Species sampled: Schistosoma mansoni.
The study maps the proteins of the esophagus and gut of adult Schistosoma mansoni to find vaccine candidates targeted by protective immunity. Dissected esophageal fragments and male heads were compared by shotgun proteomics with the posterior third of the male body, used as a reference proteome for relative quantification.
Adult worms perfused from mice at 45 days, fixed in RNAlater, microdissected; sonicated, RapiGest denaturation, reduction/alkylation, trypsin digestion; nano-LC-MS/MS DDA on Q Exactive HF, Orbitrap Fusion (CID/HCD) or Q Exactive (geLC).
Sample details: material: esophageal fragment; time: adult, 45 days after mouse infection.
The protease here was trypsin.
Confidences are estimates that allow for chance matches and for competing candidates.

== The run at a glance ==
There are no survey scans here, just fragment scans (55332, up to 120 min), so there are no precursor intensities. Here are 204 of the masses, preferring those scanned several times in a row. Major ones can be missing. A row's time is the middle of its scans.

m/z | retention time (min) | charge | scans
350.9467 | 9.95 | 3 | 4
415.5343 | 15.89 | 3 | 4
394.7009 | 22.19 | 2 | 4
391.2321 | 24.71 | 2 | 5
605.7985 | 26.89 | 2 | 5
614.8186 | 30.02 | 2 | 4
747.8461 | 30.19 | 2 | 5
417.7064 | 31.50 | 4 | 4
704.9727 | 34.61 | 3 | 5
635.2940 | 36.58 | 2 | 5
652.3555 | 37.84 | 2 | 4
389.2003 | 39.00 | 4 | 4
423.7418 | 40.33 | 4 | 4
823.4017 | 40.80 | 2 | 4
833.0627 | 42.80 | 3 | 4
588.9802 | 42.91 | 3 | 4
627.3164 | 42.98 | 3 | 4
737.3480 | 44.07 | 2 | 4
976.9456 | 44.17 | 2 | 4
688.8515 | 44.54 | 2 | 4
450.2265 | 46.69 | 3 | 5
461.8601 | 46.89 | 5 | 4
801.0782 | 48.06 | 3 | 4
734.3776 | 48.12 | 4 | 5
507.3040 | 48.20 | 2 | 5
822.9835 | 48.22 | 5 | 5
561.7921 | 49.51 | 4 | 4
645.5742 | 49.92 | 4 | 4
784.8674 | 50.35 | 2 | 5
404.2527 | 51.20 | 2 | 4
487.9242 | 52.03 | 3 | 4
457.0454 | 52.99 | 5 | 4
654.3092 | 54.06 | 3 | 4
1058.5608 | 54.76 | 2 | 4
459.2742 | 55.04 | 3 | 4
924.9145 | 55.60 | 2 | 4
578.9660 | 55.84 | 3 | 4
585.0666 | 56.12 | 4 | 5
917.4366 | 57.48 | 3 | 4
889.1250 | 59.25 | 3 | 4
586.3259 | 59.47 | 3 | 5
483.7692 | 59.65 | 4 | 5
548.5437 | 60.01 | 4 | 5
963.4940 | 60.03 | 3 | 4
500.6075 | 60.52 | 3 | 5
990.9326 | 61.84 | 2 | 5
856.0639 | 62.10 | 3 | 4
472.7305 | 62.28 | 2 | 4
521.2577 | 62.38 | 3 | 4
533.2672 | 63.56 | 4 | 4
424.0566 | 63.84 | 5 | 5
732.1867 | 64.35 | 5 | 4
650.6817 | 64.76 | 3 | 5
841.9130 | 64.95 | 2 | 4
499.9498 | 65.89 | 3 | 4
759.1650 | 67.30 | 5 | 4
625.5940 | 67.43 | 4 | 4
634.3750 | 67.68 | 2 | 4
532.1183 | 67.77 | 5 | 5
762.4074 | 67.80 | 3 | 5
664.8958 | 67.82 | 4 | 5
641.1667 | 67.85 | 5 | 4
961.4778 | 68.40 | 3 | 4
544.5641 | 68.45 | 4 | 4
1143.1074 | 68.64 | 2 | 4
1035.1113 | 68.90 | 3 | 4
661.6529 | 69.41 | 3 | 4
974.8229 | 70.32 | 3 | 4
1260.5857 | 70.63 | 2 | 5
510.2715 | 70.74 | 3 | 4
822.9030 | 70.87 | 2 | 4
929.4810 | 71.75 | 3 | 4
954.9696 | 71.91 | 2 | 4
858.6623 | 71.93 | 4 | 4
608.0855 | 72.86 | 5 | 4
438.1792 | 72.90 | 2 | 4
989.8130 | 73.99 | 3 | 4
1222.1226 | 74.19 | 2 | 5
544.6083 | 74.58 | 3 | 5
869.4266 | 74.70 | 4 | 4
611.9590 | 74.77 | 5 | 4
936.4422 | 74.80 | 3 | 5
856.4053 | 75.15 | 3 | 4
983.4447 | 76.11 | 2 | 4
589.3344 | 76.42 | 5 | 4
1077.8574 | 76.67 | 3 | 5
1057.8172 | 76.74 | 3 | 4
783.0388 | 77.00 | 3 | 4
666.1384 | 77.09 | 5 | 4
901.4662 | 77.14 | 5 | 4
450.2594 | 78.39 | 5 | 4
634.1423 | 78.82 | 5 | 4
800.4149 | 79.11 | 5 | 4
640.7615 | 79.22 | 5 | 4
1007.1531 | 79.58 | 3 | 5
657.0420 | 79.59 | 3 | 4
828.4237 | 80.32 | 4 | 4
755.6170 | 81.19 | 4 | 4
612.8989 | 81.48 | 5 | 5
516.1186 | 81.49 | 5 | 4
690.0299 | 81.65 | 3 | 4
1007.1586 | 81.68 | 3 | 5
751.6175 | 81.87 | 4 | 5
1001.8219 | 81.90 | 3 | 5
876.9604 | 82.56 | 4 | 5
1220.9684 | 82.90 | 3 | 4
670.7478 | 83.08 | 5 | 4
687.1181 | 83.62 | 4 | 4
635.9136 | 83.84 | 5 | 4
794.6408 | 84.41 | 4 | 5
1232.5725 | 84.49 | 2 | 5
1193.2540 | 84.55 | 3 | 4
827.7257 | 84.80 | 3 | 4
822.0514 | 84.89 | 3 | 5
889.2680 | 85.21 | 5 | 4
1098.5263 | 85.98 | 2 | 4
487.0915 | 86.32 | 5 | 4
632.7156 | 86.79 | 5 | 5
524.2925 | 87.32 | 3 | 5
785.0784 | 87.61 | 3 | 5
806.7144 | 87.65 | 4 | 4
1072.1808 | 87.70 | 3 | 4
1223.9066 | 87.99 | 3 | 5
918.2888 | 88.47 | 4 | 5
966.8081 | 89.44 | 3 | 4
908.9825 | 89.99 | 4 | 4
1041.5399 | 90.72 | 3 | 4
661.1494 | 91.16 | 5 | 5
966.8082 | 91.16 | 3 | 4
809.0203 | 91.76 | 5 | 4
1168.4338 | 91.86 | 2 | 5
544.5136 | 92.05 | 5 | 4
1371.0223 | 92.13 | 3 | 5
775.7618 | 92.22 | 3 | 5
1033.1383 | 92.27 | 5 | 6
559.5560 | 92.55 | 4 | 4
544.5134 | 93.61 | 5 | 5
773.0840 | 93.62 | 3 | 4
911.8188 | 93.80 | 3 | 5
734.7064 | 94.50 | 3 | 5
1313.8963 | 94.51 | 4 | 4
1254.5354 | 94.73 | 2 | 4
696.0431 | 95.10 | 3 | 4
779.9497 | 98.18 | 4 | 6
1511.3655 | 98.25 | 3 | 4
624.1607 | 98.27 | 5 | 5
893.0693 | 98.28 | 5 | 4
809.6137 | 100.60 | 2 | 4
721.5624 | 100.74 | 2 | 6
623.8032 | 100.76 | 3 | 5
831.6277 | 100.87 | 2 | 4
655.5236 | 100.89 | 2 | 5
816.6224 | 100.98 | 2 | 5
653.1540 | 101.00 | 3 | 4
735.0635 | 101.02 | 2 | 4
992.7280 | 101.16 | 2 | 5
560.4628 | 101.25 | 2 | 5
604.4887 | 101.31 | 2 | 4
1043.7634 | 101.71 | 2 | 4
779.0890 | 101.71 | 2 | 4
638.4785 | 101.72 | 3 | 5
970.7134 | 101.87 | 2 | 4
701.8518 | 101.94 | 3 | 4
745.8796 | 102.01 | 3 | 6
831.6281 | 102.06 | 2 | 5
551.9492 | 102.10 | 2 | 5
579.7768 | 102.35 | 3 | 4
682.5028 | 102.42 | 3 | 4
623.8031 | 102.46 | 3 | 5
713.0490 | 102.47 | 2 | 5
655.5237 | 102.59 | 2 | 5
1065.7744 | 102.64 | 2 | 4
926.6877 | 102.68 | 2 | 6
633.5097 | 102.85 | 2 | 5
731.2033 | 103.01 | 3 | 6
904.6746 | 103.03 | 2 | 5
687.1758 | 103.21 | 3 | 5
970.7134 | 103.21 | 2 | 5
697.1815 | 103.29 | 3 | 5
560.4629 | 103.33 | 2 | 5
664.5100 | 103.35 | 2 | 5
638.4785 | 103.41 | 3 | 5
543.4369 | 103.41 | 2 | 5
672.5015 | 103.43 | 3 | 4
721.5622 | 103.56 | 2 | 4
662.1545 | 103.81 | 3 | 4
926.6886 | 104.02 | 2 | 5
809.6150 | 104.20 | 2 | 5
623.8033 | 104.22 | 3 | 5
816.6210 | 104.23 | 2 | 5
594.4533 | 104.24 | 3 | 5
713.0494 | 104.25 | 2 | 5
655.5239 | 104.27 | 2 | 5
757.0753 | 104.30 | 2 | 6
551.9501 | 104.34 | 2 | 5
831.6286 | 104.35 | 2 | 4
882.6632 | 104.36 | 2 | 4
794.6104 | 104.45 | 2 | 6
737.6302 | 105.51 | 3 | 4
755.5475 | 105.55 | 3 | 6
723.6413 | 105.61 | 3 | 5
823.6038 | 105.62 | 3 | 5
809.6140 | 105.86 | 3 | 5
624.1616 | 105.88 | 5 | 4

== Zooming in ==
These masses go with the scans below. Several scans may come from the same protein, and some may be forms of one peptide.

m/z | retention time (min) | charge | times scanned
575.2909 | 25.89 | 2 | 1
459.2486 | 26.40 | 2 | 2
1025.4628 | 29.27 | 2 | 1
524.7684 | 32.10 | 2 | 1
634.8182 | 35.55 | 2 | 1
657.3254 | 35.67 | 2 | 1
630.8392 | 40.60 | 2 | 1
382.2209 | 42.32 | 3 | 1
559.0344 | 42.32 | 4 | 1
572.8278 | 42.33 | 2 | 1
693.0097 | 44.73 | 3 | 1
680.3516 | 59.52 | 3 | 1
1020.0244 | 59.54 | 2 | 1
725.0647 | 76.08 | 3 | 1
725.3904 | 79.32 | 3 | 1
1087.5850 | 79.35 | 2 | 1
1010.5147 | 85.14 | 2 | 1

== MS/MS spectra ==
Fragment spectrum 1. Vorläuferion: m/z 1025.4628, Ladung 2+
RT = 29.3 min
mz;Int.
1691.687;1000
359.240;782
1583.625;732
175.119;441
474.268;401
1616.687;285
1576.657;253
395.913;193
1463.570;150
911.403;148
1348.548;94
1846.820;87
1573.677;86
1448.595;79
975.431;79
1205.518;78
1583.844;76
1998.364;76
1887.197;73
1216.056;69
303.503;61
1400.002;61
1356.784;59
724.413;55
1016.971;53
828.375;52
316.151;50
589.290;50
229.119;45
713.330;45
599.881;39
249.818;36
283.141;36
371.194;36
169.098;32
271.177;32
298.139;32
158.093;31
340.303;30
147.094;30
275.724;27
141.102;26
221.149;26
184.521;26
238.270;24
Peak labels:
  1691.687 b15
  359.240 y3
  175.119 y1
  474.268 y4
  1616.687 y14-NH3
  1576.657 b14
  911.403 y16^2+
  975.431 y8-NH3
  1205.518 y10-NH3
  828.375 b8
  316.151 b3
  589.290 y5
  229.119 b2
  283.141 int. PAN
  169.098 int. PA
  271.177 y2-NH3
  298.139 b3-H2O
  158.093 y1-NH3
  141.102 int. PA-CO
Candidates, best first:
1. LDSTPANETEC[Carbamidomethyl]SRDDALR 90%

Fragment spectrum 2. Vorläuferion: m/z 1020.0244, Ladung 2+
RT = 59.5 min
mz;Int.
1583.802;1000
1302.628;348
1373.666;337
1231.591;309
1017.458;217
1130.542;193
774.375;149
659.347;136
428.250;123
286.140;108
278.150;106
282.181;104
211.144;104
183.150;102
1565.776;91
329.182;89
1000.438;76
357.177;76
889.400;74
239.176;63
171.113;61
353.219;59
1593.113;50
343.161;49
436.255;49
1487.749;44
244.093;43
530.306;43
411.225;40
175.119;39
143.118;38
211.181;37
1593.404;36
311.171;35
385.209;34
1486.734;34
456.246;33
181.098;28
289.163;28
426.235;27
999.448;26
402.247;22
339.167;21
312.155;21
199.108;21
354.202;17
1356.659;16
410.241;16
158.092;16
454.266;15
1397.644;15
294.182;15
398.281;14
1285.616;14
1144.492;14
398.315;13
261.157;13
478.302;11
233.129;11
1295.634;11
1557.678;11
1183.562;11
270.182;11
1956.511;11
Peak labels:
  1583.802 y14
  1302.628 y11
  1373.666 y12
  1231.591 y10
  1017.458 y8
  1130.542 y9
  774.375 y6
  659.347 y5
  428.250 a5
  286.140 b3
  282.181 int. PLA
  211.144 int. LP
  183.150 int. LP-CO
  1000.438 y8-NH3
  357.177 int. IQD
  889.400 y7
  171.113 b2
  353.219 int. PLAA
  343.161 b4
  244.093 int. QD
  530.306 y4
  175.119 y1
  143.118 a2
  456.246 b5
  289.163 y2
  999.448 y8-H2O
  402.247 y3
  158.092 y1-NH3
  454.266 int. PLAAT
Candidates, best first:
1. VADGLPLAATIQDDEQLNR 99%

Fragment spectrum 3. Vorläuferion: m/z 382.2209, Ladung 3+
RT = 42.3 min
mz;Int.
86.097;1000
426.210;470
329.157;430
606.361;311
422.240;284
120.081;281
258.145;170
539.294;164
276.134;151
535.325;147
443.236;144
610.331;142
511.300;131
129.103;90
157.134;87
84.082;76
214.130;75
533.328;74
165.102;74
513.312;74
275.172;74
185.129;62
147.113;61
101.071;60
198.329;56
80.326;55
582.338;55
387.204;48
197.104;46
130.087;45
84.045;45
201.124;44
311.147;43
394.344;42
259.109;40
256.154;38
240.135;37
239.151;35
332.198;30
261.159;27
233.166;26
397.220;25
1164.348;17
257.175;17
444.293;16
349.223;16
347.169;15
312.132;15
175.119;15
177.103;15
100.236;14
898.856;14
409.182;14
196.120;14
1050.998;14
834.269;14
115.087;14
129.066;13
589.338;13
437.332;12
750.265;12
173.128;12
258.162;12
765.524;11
Peak labels:
  86.097 L/I immonium
  426.210 b4
  329.157 b3
  606.361 y5
  422.240 y3
  120.081 F immonium
  258.145 y2-NH3
  539.294 b5
  276.134 int. FQ
  535.325 y4
  610.331 b6
  511.300 a5
  129.103 y1-H2O
  157.134 int. IA-CO
  84.082 K-NH3 immonium
  214.130 b2
  275.172 y2
  185.129 int. IA
  147.113 y1
  101.071 Q immonium
  582.338 a6
  197.104 b2-NH3
  130.087 y1-NH3
  84.045 Q-NH3 immonium
  311.147 b3-H2O
  332.198 int. ALF
  261.159 int. LF
  233.166 int. LF-CO
  312.132 b3-NH3
  409.182 b4-NH3
  196.120 b2-H2O
  589.338 y5-NH3
Candidates, best first:
1. GRDPIALFQK 99%

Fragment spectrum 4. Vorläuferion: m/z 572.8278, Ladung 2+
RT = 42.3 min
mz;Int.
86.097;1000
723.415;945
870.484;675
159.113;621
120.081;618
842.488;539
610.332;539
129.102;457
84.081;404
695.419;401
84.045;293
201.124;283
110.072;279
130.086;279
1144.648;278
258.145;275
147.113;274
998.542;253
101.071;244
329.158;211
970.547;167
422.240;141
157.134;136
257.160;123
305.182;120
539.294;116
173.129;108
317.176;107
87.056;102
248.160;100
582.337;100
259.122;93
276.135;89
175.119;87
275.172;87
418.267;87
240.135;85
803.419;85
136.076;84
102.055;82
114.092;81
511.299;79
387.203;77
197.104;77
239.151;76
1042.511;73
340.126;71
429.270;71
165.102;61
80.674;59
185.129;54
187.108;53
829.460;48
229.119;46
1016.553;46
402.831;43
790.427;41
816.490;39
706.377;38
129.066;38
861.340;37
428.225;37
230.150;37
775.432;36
The same neutral mass as scan 3, at another charge and at about the same time. Recurring here: that scan's b3, b5, b6, y1, y2 and y3.
Peak labels:
  86.097 L/I immonium
  723.415 b7
  870.484 b8
  120.081 F immonium
  842.488 a8
  610.332 b6
  129.102 y1-H2O
  84.081 K-NH3 immonium
  695.419 a7
  84.045 Q-NH3 immonium
  130.086 y1-NH3
  1144.648 precursor
  258.145 y2-NH3
  147.113 y1
  998.542 b9
  101.071 Q immonium
  329.158 b3
  970.547 a9
  422.240 y3
  157.134 int. IA-CO
  257.160 y2-H2O
  539.294 b5
  582.337 a6
  276.135 int. FQ
  275.172 y2
  511.299 a5
  197.104 b2-NH3
  185.129 int. IA
  816.490 y7
Candidates, best first:
1. GRDPIALFQK 99%

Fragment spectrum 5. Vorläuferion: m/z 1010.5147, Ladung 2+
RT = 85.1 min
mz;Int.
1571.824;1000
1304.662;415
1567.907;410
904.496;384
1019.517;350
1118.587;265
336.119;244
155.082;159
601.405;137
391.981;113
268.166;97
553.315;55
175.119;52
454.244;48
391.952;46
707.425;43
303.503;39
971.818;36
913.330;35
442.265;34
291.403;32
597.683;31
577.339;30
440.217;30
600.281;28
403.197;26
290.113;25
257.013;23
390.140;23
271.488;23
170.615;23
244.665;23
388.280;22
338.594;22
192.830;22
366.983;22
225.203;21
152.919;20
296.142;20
Peak labels:
  1571.824 y14
  1304.662 y11
  904.496 y8
  1019.517 y9
  1118.587 y10
  336.119 b3
  155.082 int. PG
  601.405 y5
  268.166 int. IPG
  553.315 int. PGLWV
  175.119 y1
  454.244 int. PGLW
Candidates, best first:
1. GDYIPGLWVDGMDILTVR 90%

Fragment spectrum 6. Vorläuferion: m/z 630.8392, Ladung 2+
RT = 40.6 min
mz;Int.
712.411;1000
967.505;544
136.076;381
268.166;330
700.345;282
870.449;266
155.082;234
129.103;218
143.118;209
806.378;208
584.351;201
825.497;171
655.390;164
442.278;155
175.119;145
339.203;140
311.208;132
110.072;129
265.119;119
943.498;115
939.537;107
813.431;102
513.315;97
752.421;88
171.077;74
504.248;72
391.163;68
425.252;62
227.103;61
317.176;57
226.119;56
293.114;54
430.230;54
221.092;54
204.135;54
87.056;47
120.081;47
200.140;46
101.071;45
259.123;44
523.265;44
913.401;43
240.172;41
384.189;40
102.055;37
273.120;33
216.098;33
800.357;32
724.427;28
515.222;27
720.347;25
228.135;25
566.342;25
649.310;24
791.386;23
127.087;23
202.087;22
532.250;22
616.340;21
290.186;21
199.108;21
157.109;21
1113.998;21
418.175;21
Peak labels:
  712.411 y8
  136.076 Y immonium
  268.166 int. PLG
  584.351 y6
  825.497 y9
  655.390 y7
  442.278 y4
  175.119 y1
  339.203 int. APLG
  939.537 y10
  513.315 y5
  425.252 y4-NH3
  221.092 b2
  87.056 N immonium
  273.120 int. GTN
  157.109 y1-H2O
  418.175 b4-H2O
Candidates, best first:
1. YGTNLGAAAPLGR 99%

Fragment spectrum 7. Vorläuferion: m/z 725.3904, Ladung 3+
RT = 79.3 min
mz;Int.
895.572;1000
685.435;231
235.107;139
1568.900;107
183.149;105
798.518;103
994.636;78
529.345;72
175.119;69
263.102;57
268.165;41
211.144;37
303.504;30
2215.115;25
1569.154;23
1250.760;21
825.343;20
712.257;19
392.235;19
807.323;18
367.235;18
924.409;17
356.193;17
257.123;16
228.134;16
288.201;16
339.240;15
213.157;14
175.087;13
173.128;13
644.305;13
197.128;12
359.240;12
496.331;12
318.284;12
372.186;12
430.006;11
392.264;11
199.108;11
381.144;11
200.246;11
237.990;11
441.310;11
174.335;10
Peak labels:
  895.572 y9
  685.435 y7
  235.107 a2
  183.149 int. PL-CO
  798.518 y8
  994.636 y10
  529.345 y5
  175.119 y1
  263.102 b2
  268.165 int. PLG
  211.144 int. PL
  1250.760 y13
  825.343 b8
  712.257 b7
  807.323 b8-H2O
  367.235 int. VPLG
  924.409 b9
  356.193 int. VGAQ
  257.123 int. GAQ
  228.134 int. QV
  288.201 y2
  197.128 int. VP
  359.240 y3
Candidates, best first:
1. DFYGGN[Deamidated]GIVGAQVPLGVGIALR 90%

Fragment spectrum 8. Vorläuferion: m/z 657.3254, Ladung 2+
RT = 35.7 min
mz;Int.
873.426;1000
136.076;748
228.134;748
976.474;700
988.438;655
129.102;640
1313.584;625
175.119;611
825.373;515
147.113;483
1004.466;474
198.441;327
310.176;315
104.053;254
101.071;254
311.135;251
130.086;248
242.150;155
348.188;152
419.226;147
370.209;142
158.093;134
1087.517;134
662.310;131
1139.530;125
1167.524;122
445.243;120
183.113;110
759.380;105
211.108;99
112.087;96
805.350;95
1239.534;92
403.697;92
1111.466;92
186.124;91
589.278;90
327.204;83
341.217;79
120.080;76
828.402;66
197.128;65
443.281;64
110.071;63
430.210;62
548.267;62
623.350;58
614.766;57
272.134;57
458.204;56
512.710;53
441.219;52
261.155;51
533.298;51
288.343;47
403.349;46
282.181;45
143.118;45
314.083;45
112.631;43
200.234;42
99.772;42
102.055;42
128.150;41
Peak labels:
  873.426 b8
  136.076 Y immonium
  976.474 a9
  129.102 y1-H2O
  147.113 y1
  1004.466 b9
  310.176 y2
  104.053 M immonium
  130.086 y1-NH3
  242.150 int. ALG
  1139.530 y10-H2O
  1167.524 b10
  759.380 b7
  112.087 R-NH3 immonium
  589.278 b5
  441.219 y3
  102.055 E immonium
Candidates, best first:
1. RMETALGNMYK 90%

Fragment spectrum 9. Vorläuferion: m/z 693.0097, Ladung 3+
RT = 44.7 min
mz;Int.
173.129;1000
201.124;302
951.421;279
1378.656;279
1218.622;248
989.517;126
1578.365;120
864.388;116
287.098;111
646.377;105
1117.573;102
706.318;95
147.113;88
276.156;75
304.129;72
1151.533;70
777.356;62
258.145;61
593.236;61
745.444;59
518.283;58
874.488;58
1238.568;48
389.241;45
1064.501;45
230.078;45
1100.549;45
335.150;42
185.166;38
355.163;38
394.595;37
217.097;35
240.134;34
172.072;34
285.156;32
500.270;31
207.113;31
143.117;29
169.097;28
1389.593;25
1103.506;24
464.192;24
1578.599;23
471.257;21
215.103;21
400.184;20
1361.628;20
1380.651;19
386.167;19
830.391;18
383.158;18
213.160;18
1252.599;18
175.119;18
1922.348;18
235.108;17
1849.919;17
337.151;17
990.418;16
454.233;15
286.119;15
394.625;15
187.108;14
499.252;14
Peak labels:
  173.129 a2
  201.124 b2
  1378.656 y11
  1218.622 y10
  989.517 y8
  287.098 int. DNG
  646.377 y5
  1117.573 y9
  147.113 y1
  276.156 y2
  258.145 y2-H2O
  745.444 y6
  518.283 y4
  874.488 y7
  389.241 y3
  230.078 int. DN
  1100.549 y9-NH3
  185.166 int. IV-CO
  172.072 int. NG
  285.156 int. NGL
  500.270 y4-H2O
  215.103 int. VD
  400.184 int. DNGL
  1361.628 y11-NH3
  386.167 int. VDNG
  213.160 int. IV
  187.108 int. VD-CO
Candidates, best first:
1. SIVDNGLC[Carbamidomethyl]TQDEVKEIEK 99%

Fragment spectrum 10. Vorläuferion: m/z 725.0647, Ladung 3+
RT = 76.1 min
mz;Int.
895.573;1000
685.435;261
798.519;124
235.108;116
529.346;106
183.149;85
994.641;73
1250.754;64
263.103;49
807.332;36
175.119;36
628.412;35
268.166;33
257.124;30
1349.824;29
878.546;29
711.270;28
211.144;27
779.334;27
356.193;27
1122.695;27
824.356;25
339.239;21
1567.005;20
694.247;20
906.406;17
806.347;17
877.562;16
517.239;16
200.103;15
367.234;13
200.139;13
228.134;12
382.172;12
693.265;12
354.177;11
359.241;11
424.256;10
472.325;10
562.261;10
Against scan 7, this peptide measures about 0.98 Da lighter. Recurring here: that scan's y1, y3, y5, y7, y8, y9, y10 and y13. Moved by the same mass: that scan's b7 to 711.270, b8 to 824.356.
Peak labels:
  895.573 y9
  685.435 y7
  798.519 y8
  235.108 a2
  529.346 y5
  183.149 int. PL-CO
  994.641 y10
  1250.754 y13
  263.103 b2
  807.332 b8-NH3
  175.119 y1
  628.412 y6
  268.166 int. PLG
  257.124 int. GAQ
  1349.824 y14
  878.546 y9-NH3
  711.270 b7
  211.144 int. PL
  356.193 int. VGAQ
  1122.695 y11
  824.356 b8
  694.247 b7-NH3
  906.406 b9-NH3
  806.347 b8-H2O
  200.103 int. AQ
  367.234 int. VPLG
  200.139 int. QV-CO
  228.134 int. QV
  693.265 b7-H2O
  359.241 y3
  424.256 int. PLGVG
  472.325 y4
Candidates, best first:
1. DFYGGNGIVGAQVPLGVGIALR 99%

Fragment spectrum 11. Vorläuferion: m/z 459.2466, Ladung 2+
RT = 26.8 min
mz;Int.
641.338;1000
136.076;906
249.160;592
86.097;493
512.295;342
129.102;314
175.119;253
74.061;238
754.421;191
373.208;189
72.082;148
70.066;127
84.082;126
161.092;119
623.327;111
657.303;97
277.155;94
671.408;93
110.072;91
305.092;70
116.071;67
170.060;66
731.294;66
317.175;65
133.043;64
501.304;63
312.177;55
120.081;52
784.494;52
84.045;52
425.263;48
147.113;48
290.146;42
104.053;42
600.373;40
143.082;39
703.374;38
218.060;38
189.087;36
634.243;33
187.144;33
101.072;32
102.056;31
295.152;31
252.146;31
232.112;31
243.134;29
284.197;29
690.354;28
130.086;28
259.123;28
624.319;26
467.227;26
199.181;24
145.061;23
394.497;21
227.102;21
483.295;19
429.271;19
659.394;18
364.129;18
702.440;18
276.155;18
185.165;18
Peak labels:
  641.338 y5
  136.076 Y immonium
  249.160 a2
  86.097 L/I immonium
  512.295 y4
  175.119 y1
  754.421 y6
  623.327 y5-H2O
  277.155 b2
  110.072 H immonium
  312.177 y2
  84.045 E-H2O immonium
  425.263 y3
  102.056 E immonium
  295.152 y2-NH3
  243.134 int. LE
  467.227 int. ESLH
Candidates, best first:
1. YLESLHR 99%

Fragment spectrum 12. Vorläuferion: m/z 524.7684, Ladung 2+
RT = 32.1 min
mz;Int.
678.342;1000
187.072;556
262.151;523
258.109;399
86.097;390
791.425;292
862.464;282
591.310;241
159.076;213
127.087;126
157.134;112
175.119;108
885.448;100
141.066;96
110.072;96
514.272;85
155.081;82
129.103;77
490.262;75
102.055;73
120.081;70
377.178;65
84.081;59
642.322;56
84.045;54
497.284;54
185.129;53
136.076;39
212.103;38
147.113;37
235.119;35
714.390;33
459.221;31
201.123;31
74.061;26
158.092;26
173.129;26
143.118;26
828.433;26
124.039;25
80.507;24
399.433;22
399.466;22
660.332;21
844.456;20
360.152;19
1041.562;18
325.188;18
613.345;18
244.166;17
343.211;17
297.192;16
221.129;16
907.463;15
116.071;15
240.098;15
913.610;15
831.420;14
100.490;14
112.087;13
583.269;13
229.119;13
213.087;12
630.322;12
Peak labels:
  678.342 y6
  187.072 b2
  262.151 y2
  258.109 b3
  86.097 L/I immonium
  791.425 y7
  862.464 y8
  591.310 y5
  159.076 a2
  157.134 int. AL-CO
  175.119 y1
  490.262 y4
  102.055 E immonium
  377.178 y3
  84.045 E-H2O immonium
  185.129 int. AL
  201.123 int. LS
  74.061 T immonium
  158.092 y1-NH3
  173.129 int. LS-CO
  660.332 y6-H2O
  844.456 y8-H2O
  360.152 y3-NH3
  240.098 b3-H2O
  112.087 R-NH3 immonium
  229.119 int. LD
Candidates, best first:
1. GEALSTLDSR 99%

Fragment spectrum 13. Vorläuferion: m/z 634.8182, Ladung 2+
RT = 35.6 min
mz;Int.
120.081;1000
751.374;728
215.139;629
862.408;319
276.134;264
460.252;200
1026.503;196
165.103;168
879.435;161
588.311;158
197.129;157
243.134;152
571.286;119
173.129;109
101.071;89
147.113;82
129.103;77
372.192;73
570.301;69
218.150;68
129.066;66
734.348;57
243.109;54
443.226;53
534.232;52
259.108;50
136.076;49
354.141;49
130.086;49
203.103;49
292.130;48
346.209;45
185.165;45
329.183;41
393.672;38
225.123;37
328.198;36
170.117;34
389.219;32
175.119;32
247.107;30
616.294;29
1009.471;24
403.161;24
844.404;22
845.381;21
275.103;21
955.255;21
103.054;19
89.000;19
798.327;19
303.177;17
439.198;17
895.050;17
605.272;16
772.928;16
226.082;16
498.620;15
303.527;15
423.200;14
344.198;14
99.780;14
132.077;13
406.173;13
Peak labels:
  120.081 F immonium
  751.374 y6
  215.139 a2
  862.408 y7-NH3
  276.134 int. FQ
  460.252 y4
  1026.503 y8
  879.435 y7
  588.311 y5
  243.134 b2
  571.286 y5-NH3
  101.071 Q immonium
  147.113 y1
  129.103 y1-H2O
  372.192 b3-H2O
  570.301 y9^2+
  218.150 y2
  734.348 y6-NH3
  243.109 int. QN
  443.226 y4-NH3
  534.232 int. QYQN
  136.076 Y immonium
  130.086 y1-NH3
  292.130 int. QY
  346.209 y3
  329.183 y3-NH3
  225.123 b2-H2O
  328.198 y3-H2O
  389.219 int. IFQ
  1009.471 y8-NH3
  439.198 int. FQY
  406.173 int. YQN
Candidates, best first:
1. EIFQYQNQAK 99%

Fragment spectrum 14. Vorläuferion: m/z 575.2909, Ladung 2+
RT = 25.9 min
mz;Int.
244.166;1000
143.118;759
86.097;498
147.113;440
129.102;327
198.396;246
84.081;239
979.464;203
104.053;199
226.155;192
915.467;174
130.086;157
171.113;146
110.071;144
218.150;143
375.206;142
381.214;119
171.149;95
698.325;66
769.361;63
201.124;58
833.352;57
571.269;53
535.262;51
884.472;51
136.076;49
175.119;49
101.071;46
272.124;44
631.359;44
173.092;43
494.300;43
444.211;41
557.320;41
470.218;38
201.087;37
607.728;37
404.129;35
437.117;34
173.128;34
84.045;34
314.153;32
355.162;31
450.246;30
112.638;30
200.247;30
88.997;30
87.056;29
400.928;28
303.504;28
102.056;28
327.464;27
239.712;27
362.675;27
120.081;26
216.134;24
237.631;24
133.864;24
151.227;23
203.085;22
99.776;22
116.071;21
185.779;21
Peak labels:
  143.118 a2
  86.097 L/I immonium
  147.113 y1
  129.102 y1-H2O
  84.081 K-NH3 immonium
  979.464 y9
  104.053 M immonium
  915.467 y9-CH4SO
  130.086 y1-NH3
  171.113 b2
  110.071 H immonium
  218.150 y2
  381.214 y3
  769.361 b8
  201.124 y2-NH3
  136.076 Y immonium
  631.359 y5
  494.300 y4
Candidates, best first:
1. GLGGSM[Oxidation]HLYAK 99%

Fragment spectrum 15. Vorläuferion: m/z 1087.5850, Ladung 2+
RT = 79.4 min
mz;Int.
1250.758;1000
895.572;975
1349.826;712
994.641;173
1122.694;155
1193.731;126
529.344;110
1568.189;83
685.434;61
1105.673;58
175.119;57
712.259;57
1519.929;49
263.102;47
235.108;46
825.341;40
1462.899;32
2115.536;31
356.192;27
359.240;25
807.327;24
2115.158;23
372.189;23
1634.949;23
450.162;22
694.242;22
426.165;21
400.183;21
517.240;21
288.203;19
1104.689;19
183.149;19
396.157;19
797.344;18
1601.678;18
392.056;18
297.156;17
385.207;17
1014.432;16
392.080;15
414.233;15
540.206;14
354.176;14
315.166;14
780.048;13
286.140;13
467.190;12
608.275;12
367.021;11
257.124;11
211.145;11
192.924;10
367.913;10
The same neutral mass as scan 7, in a different charge state and at about the same time. Recurring here: that scan's y1, y2, y3, y5, y7, y9, y10 and y13.
Peak labels:
  1250.758 y13
  895.572 y9
  1349.826 y14
  994.641 y10
  1122.694 y11
  1193.731 y12
  529.344 y5
  685.434 y7
  1105.673 y11-NH3
  175.119 y1
  712.259 b7
  1519.929 y16
  263.102 b2
  235.108 a2
  825.341 b8
  1462.899 y15
  356.192 int. VGAQ
  359.240 y3
  807.327 b8-H2O
  1634.949 y17
  694.242 b7-H2O
  426.165 b3
  288.203 y2
  183.149 int. PL-CO
  797.344 a8
  385.207 int. N[Deamidated]GIV
  540.206 b5
  286.140 int. N[Deamidated]GI
  257.124 int. GAQ
  211.145 int. PL
Candidates, best first:
1. DFYGGN[Deamidated]GIVGAQVPLGVGIALR 99%

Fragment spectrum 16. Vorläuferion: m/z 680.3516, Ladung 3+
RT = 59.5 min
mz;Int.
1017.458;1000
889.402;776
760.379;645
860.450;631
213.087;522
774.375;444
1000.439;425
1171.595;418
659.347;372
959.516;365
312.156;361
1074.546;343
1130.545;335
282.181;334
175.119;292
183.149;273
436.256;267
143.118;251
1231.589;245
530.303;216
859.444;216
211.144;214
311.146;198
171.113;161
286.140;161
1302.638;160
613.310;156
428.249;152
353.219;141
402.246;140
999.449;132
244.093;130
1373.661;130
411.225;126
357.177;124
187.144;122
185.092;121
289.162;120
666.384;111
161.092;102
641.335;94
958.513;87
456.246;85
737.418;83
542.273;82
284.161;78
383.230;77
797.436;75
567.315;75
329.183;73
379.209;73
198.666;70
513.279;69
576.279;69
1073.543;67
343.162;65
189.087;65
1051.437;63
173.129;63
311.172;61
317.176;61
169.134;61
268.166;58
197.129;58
Same neutral mass as scan 2, at another charge and at about the same time. The peaks in common include scan 2's y5, y6, y7, y8, y9, y10, y11 and y12.
Peak labels:
  1017.458 y8
  889.402 y7
  774.375 y6
  1000.439 y8-NH3
  659.347 y5
  1130.545 y9
  282.181 int. PLA
  175.119 y1
  183.149 int. LP-CO
  143.118 a2
  1231.589 y10
  530.303 y4
  211.144 int. LP
  171.113 b2
  286.140 b3
  1302.638 y11
  428.249 a5
  353.219 int. PLAA
  402.246 y3
  999.449 y8-H2O
  244.093 int. QD
  1373.661 y12
  357.177 int. IQD
  289.162 y2
  666.384 b7
  641.335 y5-H2O
  456.246 b5
  737.418 b8
  513.279 y4-NH3
  343.162 b4
  268.166 int. GLP
Candidates, best first:
1. VADGLPLAATIQDDEQLNR 99%

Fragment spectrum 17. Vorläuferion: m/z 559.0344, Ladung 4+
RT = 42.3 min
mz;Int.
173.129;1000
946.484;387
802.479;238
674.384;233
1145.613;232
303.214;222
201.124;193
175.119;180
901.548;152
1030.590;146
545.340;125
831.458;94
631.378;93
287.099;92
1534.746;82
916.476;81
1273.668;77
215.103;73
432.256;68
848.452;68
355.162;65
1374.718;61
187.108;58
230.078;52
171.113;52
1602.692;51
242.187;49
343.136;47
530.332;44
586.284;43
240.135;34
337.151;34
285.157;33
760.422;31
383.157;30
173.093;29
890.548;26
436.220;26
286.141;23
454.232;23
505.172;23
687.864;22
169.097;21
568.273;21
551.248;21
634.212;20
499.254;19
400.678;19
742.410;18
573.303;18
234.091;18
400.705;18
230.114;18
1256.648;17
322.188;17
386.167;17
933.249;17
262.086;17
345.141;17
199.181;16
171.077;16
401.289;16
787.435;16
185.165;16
Relative to scan 9, this peptide measures about 156.10 Da heavier. The peaks in common include that scan's b2. Shifted by that mass: scan 9's y1 to 303.214 (y2 here), y2 to 432.256 (y3 here), y3 to 545.340 (y4 here), y4 to 674.384 (y5 here), y5 to 802.479 (y6 here).
Peak labels:
  173.129 a2
  802.479 y6
  674.384 y5
  1145.613 y9
  303.214 y2
  201.124 b2
  175.119 y1
  901.548 y7
  1030.590 y8
  545.340 y4
  287.099 int. DNG
  1534.746 y12
  1273.668 y10
  215.103 int. VD
  432.256 y3
  1374.718 y11
  187.108 int. VD-CO
  230.078 int. DN
  586.284 b6
  285.157 int. NGL
  505.172 int. C[Carbamidomethyl]TQD
  687.864 y11^2+
  568.273 b6-H2O
  234.091 int. C[Carbamidomethyl]T-CO
  230.114 int. TQ
  1256.648 y10-NH3
  386.167 int. VDNG
  262.086 int. C[Carbamidomethyl]T
  345.141 int. TQD
Candidates, best first:
1. SIVDNGLC[Carbamidomethyl]TQDEVKEIEKR 99%
Probable co-eluting peptide: AVDAETELLR, charge 2, m/z 558.80; its peaks: b2 171.113, b3 286.141, y3 401.289, y4 530.332, y5 631.378, y6 760.422, y7 831.458, y8 946.484

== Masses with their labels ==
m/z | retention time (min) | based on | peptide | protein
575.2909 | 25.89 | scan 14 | GLGGSM[Oxidation]HLYAK | Pyruvate dehydrogenase E1 component subunit alpha (G4VT40)
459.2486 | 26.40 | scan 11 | YLESLHR | Pyruvate dehydrogenase E1 component subunit alpha (G4VT40)
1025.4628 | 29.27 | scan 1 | LDSTPANETEC[Carbamidomethyl]SRDDALR | Pyruvate dehydrogenase E1 component subunit alpha (G4VT40)
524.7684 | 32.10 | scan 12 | GEALSTLDSR | Vesicle-trafficking protein SEC22b (A0A3Q0KEG2)
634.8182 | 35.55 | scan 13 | EIFQYQNQAK | Vesicle-trafficking protein SEC22b (A0A3Q0KEG2)
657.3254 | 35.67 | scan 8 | RMETALGNMYK | Pyruvate dehydrogenase E1 component subunit alpha (G4VT40)
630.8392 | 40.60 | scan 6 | YGTNLGAAAPLGR | Nonsense-mediated mRNA decay protein 1 (Rent1),putative (A0A3Q0KGP9)
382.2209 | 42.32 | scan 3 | GRDPIALFQK | Pyruvate dehydrogenase E1 component subunit alpha (G4VT40)
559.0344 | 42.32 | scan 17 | SIVDNGLC[Carbamidomethyl]TQDEVKEIEKR | Pyruvate dehydrogenase E1 component subunit alpha (G4VT40)
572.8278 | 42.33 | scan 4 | GRDPIALFQK | Pyruvate dehydrogenase E1 component subunit alpha (G4VT40)
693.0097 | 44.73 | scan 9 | SIVDNGLC[Carbamidomethyl]TQDEVKEIEK | Pyruvate dehydrogenase E1 component subunit alpha (G4VT40)
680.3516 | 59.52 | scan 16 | VADGLPLAATIQDDEQLNR | Vesicle-trafficking protein SEC22b (A0A3Q0KEG2)
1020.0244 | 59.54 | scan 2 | VADGLPLAATIQDDEQLNR | Vesicle-trafficking protein SEC22b (A0A3Q0KEG2)
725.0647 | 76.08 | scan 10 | DFYGGNGIVGAQVPLGVGIALR | Pyruvate dehydrogenase E1 component subunit alpha (G4VT40)
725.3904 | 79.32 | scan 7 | DFYGGN[Deamidated]GIVGAQVPLGVGIALR | Pyruvate dehydrogenase E1 component subunit alpha (G4VT40)
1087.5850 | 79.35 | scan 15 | DFYGGN[Deamidated]GIVGAQVPLGVGIALR | Pyruvate dehydrogenase E1 component subunit alpha (G4VT40)
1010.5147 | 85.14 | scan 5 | GDYIPGLWVDGMDILTVR | Pyruvate dehydrogenase E1 component subunit alpha (G4VT40)

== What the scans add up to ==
- Scans 1, 3, 4, 5, 7, 8, 9, 10, 11, 14, 15 and 17: 9 peptides of Pyruvate dehydrogenase E1 component subunit alpha (G4VT40). These scans cover residues 45-69, 72-82, 147-179, 245-262 and 312-340 of its 393 residues.
- Scans 2, 12, 13 and 16: 3 peptides of Vesicle-trafficking protein SEC22b (A0A3Q0KEG2). These scans cover residues 10-38 and 159-168 of its 214 residues.